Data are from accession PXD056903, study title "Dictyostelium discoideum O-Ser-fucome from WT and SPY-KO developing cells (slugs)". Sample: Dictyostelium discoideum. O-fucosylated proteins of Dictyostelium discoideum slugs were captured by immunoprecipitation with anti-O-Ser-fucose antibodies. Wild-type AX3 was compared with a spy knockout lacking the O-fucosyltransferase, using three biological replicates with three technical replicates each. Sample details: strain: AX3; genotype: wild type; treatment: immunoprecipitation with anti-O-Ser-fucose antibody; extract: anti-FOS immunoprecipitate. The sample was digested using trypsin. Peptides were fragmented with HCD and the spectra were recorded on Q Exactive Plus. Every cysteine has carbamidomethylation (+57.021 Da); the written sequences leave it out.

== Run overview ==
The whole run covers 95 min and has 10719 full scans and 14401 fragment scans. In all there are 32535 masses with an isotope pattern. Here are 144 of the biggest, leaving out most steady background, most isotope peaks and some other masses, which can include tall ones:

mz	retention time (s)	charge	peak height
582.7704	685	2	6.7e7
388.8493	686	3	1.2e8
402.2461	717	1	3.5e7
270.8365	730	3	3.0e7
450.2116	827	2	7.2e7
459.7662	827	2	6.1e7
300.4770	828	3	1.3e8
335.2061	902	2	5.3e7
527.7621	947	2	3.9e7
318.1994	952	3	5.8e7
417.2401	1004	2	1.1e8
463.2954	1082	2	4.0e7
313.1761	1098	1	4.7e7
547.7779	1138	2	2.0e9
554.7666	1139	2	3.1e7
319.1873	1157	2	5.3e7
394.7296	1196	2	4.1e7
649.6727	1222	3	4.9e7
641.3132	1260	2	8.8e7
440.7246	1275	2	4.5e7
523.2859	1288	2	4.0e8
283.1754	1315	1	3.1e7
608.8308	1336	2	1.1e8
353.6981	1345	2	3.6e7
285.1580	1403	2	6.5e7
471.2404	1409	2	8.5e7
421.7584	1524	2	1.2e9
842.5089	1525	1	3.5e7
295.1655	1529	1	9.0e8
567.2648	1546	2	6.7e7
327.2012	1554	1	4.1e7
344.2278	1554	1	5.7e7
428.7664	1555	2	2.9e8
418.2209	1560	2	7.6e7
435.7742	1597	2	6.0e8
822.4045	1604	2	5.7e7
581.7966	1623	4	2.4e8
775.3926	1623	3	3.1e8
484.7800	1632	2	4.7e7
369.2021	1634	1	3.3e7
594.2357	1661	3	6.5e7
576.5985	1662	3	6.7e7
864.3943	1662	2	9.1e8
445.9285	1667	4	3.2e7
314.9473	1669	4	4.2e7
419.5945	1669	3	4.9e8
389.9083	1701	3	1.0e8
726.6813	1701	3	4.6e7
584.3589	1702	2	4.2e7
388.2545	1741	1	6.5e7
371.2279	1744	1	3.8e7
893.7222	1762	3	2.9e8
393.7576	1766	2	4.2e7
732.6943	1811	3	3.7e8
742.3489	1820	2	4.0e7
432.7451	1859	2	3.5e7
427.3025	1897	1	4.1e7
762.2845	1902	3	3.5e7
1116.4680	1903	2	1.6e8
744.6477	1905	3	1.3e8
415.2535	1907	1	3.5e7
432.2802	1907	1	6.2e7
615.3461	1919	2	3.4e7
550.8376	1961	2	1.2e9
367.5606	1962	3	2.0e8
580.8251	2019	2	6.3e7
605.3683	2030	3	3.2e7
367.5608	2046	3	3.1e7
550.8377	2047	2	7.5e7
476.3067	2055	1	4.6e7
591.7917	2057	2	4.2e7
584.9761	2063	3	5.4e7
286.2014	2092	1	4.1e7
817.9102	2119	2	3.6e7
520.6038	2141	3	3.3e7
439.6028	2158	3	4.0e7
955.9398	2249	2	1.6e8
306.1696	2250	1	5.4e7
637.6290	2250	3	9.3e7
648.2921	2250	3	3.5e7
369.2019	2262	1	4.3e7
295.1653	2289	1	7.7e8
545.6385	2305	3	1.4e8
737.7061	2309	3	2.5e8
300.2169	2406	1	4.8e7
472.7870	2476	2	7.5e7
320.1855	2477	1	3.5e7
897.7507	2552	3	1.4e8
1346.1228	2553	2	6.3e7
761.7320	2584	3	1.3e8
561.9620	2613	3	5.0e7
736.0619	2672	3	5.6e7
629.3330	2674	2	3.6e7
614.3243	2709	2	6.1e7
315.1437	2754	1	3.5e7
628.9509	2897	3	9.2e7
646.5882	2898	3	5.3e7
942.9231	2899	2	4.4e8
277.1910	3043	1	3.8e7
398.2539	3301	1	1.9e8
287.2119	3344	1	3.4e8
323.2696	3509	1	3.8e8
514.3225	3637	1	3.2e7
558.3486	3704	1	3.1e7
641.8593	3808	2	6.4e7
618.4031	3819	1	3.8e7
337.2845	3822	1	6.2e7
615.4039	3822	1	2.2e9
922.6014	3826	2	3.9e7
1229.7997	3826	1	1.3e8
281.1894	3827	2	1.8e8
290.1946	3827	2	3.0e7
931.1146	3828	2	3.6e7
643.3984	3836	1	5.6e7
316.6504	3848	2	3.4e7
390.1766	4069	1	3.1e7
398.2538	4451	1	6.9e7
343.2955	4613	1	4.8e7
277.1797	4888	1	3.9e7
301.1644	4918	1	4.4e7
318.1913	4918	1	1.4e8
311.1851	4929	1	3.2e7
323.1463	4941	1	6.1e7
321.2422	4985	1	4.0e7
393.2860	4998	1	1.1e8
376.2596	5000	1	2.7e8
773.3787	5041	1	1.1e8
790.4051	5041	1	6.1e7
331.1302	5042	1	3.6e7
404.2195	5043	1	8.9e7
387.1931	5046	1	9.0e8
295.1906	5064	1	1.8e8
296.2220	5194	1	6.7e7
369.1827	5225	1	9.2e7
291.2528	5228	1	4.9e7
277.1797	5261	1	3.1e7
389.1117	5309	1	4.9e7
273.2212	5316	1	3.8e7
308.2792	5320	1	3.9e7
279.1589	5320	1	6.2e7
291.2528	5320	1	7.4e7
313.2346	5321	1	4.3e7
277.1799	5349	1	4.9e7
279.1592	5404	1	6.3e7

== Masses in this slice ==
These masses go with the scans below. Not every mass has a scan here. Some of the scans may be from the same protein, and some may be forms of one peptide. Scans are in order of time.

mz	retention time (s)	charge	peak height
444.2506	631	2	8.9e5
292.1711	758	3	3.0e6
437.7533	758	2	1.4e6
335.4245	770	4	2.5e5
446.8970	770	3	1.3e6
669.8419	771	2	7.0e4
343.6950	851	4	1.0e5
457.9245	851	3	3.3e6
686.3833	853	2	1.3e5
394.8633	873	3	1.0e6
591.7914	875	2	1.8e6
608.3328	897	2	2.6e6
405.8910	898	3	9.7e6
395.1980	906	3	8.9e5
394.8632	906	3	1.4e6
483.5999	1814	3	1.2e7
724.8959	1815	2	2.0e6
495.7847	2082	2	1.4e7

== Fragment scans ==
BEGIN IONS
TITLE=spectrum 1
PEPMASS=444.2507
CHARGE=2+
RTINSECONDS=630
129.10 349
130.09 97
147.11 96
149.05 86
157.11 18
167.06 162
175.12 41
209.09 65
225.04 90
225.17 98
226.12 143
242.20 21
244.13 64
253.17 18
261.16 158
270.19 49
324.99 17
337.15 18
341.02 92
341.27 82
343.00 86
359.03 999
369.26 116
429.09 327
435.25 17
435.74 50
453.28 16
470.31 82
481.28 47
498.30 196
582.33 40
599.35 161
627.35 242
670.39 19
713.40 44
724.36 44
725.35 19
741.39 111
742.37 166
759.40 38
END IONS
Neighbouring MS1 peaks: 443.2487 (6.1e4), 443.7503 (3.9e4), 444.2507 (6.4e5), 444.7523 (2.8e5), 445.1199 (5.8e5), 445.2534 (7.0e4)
Sequences that fit:
* RLVEENK [98%]
Labelled peaks:
129.10,y1-H2O
627.35,b5
498.30,b4
599.35,a5
261.16,y2
369.26,b3
741.39,b6
130.09,y1-NH3
147.11,y1
470.31,a4
341.27,a3
244.13,y2-NH3
435.74,prec-NH3++
270.19,b2
481.28,b4-NH3
713.40,a6
724.36,b6-NH3
242.20,a2
253.17,b2-NH3
435.25,prec-H2O++

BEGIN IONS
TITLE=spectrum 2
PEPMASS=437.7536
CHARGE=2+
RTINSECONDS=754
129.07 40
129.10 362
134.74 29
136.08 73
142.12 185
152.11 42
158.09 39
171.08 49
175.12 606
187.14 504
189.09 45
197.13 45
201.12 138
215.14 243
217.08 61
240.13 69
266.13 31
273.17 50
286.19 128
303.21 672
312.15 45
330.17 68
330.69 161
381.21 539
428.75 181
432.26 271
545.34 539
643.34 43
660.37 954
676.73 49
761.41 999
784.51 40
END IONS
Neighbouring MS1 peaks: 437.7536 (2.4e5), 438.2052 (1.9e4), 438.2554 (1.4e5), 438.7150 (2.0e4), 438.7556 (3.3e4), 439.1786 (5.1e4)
Sequences that fit:
* ITDIEKR [99%]
Labelled peaks:
761.41,y6
660.37,y5
303.21,y2
175.12,y1
381.21,y6++
545.34,y4
187.14,a2
432.26,y3
215.14,b2
428.75,prec-H2O++
330.69,y5++
286.19,y2-NH3
330.17,b3
217.08,internal TD
273.17,y4++
189.09,internal TD-CO
312.15,b3-H2O
197.13,b2-H2O
643.34,y5-NH3
158.09,y1-NH3

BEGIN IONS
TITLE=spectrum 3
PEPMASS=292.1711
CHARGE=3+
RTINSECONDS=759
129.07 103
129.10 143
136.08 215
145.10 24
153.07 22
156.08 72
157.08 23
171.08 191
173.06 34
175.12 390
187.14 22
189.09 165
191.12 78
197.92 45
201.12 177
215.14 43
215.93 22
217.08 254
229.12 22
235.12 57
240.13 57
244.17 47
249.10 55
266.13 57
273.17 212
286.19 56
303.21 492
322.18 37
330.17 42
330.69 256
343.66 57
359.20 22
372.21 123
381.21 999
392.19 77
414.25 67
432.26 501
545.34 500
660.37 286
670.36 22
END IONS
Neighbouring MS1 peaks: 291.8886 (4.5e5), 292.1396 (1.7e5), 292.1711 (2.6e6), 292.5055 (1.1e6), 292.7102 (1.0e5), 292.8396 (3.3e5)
The same neutral mass as scan 2, at another charge and at about the same time. The peaks in common include that scan's y1, y2, y3, y4, y4++, y5, y5++ and y6++.
Sequences that fit:
* ITDIEKR [99%]
Labelled peaks:
381.21,y6++
432.26,y3
545.34,y4
303.21,y2
175.12,y1
660.37,y5
330.69,y5++
217.08,internal TD
273.17,y4++
201.12,internal DI-CO
189.09,internal TD-CO
372.21,y6-H2O++
414.25,y3-H2O
286.19,y2-NH3
215.14,b2
330.17,b3
322.18,y5-NH3++
187.14,a2
229.12,internal DI

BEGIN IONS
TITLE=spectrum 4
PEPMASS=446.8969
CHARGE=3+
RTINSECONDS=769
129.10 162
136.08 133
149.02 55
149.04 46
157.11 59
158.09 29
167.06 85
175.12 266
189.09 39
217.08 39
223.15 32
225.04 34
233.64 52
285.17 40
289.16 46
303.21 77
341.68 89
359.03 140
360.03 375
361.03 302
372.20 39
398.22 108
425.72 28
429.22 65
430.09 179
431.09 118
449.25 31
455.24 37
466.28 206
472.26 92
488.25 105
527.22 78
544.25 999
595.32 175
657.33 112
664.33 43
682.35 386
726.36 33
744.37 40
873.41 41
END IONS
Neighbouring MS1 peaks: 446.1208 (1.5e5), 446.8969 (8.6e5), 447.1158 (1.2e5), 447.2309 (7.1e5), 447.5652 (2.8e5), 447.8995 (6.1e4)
Sequences that fit:
* RQSGDISEYKR [99%]
Labelled peaks:
544.25,b5
682.35,y5
175.12,y1
466.28,y3
595.32,y4
136.08,Y immonium
657.33,b6
398.22,y6++
341.68,y5++
527.22,b5-NH3
303.21,y2
429.22,b4
157.11,y1-H2O
233.64,y3++
289.16,y4-H2O++
664.33,y5-H2O
873.41,b8
744.37,b7
285.17,b2
217.08,internal SE
372.20,b3
189.09,internal SE-CO
726.36,b7-H2O
449.25,y3-NH3
158.09,y1-NH3

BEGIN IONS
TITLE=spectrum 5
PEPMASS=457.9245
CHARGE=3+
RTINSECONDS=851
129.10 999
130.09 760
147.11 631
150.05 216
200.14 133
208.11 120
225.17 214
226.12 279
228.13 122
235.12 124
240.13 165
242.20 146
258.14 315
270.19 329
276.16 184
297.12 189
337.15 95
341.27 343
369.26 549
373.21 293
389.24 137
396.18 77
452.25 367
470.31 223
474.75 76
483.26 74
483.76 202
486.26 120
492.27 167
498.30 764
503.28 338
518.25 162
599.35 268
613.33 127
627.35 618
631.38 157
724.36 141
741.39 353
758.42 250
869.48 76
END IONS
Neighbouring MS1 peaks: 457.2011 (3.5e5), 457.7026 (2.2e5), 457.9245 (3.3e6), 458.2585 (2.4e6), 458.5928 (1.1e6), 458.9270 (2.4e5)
Relative to scan 1, the neutral mass is about 484.26 Da heavier. Shared peaks include scan 1's b2, b3, b4, b5, b6 and y1.
Sequences that fit:
* RLVEENKNLEK [99%]
Labelled peaks:
129.10,y1-H2O
498.30,b4
130.09,y1-NH3
147.11,y1
627.35,b5
369.26,b3
452.25,prec-NH3+++
741.39,b6
341.27,a3
503.28,y4
270.19,b2
258.14,y2-H2O
373.21,y6++
599.35,a5
470.31,a4
483.76,b8-NH3++
276.16,y2
492.27,b8++
631.38,y5
242.20,a2
724.36,b6-NH3
389.24,y3
200.14,internal NL-CO
613.33,b10++
228.13,internal NL
486.26,y4-NH3
869.48,b7
483.26,b8-H2O++

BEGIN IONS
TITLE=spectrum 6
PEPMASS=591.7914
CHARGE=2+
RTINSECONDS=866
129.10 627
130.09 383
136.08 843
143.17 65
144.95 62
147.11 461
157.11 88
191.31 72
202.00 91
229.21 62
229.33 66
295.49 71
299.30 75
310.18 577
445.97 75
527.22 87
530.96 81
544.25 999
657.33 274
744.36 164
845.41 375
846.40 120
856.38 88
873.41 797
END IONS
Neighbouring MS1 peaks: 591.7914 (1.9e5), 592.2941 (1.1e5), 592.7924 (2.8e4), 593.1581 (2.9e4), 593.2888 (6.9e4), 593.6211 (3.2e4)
Compared with scan 4, this peptide measures about 156.10 Da lighter. Recurring here: scan 4's b5, b6, b7 and b8. Moved by the same mass: that scan's y2 to 147.11 (y1 here), y3 to 310.18 (y2 here).
Sequences that fit:
* RQSGDISEYK [99%]
Labelled peaks:
544.25,b5
136.08,Y immonium
873.41,b8
129.10,y1-H2O
310.18,y2
147.11,y1
130.09,y1-NH3
845.41,a8
657.33,b6
744.36,b7
856.38,b8-NH3
527.22,b5-NH3

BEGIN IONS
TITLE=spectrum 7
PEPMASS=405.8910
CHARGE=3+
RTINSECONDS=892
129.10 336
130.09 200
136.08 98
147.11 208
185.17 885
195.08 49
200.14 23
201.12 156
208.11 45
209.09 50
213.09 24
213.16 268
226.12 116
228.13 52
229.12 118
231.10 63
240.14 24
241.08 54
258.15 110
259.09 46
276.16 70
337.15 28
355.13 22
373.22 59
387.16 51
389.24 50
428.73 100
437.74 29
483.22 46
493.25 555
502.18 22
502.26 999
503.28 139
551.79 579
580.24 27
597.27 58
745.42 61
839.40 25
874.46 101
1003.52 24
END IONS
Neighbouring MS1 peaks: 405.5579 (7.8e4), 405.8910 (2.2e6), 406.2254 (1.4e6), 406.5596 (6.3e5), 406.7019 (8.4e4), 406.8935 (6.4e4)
Compared with scan 5, the neutral mass is about 156.10 Da lighter. Recurring here: scan 5's y1, y2, y3, y4 and y6++. Moved by the same mass: scan 5's b3 to 213.16 (b2 here).
Sequences that fit:
* LVEENKNLEK [99%]
Labelled peaks:
502.26,y8++
185.17,a2
551.79,y9++
493.25,y8-H2O++
129.10,y1-H2O
213.16,b2
147.11,y1
130.09,y1-NH3
201.12,internal VE-CO
503.28,y4
229.12,internal VE
258.15,y2-H2O
874.46,y7
428.73,y7-H2O++
276.16,y2
231.10,internal EE-CO
745.42,y6
373.22,y6++
241.08,internal EE-H2O
228.13,internal NL
389.24,y3
259.09,internal EE
437.74,y7++
1003.52,y8
200.14,internal NL-CO

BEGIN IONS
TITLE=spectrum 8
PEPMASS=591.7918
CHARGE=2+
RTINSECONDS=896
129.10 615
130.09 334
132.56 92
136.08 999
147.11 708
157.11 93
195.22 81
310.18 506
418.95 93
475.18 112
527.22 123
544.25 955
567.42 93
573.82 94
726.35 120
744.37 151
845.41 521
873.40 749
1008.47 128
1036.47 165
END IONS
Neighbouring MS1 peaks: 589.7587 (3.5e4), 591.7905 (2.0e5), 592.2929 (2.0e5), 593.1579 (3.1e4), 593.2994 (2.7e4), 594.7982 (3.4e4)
Same precursor as scan 6. The peaks in common include scan 6's b5, b7, b8, y1 and y2.
Sequences that fit:
* RQSGDISEYK [90%]
Labelled peaks:
136.08,Y immonium
544.25,b5
873.40,b8
147.11,y1
129.10,y1-H2O
845.41,a8
310.18,y2
130.09,y1-NH3
1036.47,b9
744.37,b7
1008.47,y9-H2O
527.22,b5-NH3
726.35,b7-H2O

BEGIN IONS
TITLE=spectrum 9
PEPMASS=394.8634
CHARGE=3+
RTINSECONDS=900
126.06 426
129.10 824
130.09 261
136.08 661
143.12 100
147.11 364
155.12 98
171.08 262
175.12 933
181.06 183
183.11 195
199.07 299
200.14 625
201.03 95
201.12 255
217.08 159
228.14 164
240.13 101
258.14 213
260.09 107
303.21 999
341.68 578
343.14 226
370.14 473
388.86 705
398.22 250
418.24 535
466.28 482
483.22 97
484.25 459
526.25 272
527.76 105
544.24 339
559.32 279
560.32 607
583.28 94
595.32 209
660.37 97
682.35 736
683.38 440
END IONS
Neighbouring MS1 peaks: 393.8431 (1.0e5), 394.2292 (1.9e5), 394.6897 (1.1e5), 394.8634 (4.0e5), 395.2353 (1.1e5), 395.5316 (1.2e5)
Relative to scan 4, this peptide measures about 156.10 Da lighter. Recurring here: that scan's y1, y2, y3, y4, y5, y5++ and y6++.
Sequences that fit:
* QSGDISEYKR [99%]
Labelled peaks:
303.21,y2
175.12,y1
682.35,y5
388.86,prec-H2O+++
136.08,Y immonium
341.68,y5++
466.28,y3
370.14,b4-H2O
484.25,y8++
199.07,b2-NH3
201.12,internal IS
398.22,y6++
595.32,y4
183.11,internal IS-H2O
217.08,internal SE
260.09,internal SGD
527.76,y9++
483.22,b5-H2O

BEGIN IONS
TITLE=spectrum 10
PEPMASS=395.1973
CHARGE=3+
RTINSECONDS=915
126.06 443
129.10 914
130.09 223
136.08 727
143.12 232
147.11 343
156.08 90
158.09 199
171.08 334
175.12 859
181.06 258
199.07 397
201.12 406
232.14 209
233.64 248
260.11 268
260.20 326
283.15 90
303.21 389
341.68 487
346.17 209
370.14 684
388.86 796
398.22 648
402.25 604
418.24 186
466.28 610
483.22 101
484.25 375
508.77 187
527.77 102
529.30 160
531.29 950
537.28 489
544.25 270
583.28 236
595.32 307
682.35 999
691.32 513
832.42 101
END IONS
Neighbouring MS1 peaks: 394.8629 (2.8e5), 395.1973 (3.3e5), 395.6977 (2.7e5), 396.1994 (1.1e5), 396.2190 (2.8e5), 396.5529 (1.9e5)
Sequences that fit:
* QSGDISEYKR at M+1 [99%]
Labelled peaks:
682.35,y5
175.12,y1
388.86,prec-H2O+++
136.08,Y immonium
370.14,b4-H2O
398.22,y6++
466.28,y3
341.68,y5++
201.12,internal IS
199.07,b2-NH3
303.21,y2
484.25,y8++
595.32,y4
233.64,y3++
158.09,y1-NH3
527.77,y9++
483.22,b5-H2O

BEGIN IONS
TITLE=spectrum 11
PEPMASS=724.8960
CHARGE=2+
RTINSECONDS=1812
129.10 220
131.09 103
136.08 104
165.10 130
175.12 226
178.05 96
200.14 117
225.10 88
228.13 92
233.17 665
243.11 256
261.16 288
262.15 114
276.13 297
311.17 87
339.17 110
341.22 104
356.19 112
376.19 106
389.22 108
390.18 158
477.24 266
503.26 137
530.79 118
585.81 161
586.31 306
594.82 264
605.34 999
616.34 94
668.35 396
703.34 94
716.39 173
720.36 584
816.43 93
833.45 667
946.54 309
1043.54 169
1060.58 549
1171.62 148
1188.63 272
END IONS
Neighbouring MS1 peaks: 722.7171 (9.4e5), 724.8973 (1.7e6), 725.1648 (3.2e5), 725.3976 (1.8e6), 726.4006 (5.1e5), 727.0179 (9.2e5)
Sequences that fit:
* IFQNLLDKTNSR [99%]
Labelled peaks:
605.34,y5
833.45,y7
233.17,a2
720.36,y6
1060.58,y9
668.35,y11++
946.54,y8
586.31,y10-NH3++
276.13,internal FQ
261.16,b2
1188.63,y10
477.24,y4
594.82,y10++
243.11,internal QN
175.12,y1
716.39,prec-NH3++
1043.54,y9-NH3
585.81,b10-NH3++
390.18,internal FQN
503.26,b4
530.79,y9++
200.14,internal NL-CO
262.15,y2
356.19,internal QNL
389.22,b3
376.19,y3
341.22,internal NLL
703.34,y6-NH3
616.34,b5
816.43,y7-NH3
228.13,internal NL

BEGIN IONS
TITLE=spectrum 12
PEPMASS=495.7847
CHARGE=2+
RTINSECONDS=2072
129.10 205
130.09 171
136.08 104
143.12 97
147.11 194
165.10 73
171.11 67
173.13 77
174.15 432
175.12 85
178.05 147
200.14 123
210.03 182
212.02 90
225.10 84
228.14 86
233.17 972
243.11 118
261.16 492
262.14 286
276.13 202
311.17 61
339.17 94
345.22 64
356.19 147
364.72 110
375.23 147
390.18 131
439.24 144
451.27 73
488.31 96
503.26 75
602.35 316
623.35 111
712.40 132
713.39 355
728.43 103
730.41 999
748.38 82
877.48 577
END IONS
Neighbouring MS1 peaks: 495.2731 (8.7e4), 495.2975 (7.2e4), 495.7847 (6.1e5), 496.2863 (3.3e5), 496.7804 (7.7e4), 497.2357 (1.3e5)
Against scan 11, this peptide measures about 458.22 Da lighter. Recurring here: that scan's b2 and b4. Shifted by that mass: scan 11's y5 to 147.11 (y1 here), y6 to 262.14 (y2 here), y7 to 375.23 (y3 here), y8 to 488.31 (y4 here), y9 to 602.35 (y5 here).
Sequences that fit:
* IFQNLLDK [99%]
Labelled peaks:
730.41,y6
233.17,a2
877.48,y7
261.16,b2
713.39,y6-NH3
602.35,y5
262.14,y2
129.10,y1-H2O
276.13,internal FQ
147.11,y1
130.09,y1-NH3
356.19,internal QNL
375.23,y3
439.24,y7++
712.40,b6-NH3
390.18,internal FQN
200.14,internal NL-CO
243.11,internal QN
488.31,y4
228.14,internal NL
503.26,b4

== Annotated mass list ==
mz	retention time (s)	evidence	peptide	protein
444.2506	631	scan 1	RLVEENK	DDB_G0290685
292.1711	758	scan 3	ITDIEKR	DDB_G0290685
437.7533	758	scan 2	ITDIEKR	DDB_G0290685
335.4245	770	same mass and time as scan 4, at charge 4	RQSGDISEYKR	DDB_G0290685
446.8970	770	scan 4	RQSGDISEYKR	DDB_G0290685
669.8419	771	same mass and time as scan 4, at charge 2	RQSGDISEYKR	DDB_G0290685
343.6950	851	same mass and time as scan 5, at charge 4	RLVEENKNLEK	DDB_G0290685
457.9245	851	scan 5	RLVEENKNLEK	DDB_G0290685
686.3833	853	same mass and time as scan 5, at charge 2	RLVEENKNLEK	DDB_G0290685
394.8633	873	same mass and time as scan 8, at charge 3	RQSGDISEYK	DDB_G0290685
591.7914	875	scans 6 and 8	RQSGDISEYK	DDB_G0290685
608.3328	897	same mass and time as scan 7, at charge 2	LVEENKNLEK	DDB_G0290685
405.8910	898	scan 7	LVEENKNLEK	DDB_G0290685
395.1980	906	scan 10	QSGDISEYKR at M+1	DDB_G0290685
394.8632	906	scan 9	QSGDISEYKR	DDB_G0290685
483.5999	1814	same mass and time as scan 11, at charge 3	IFQNLLDKTNSR	DDB_G0290685
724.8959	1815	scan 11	IFQNLLDKTNSR	DDB_G0290685
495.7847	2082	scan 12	IFQNLLDK	DDB_G0290685

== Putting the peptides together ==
- Scans 1, 2, 3, 4, 5, 6, 7, 8, 9, 10, 11 and 12: 9 peptides of Uncharacterized protein DDB_G0290685 (DDB_G0290685, Q54G14). These scans cover residues 78-116 of its 1081 residues.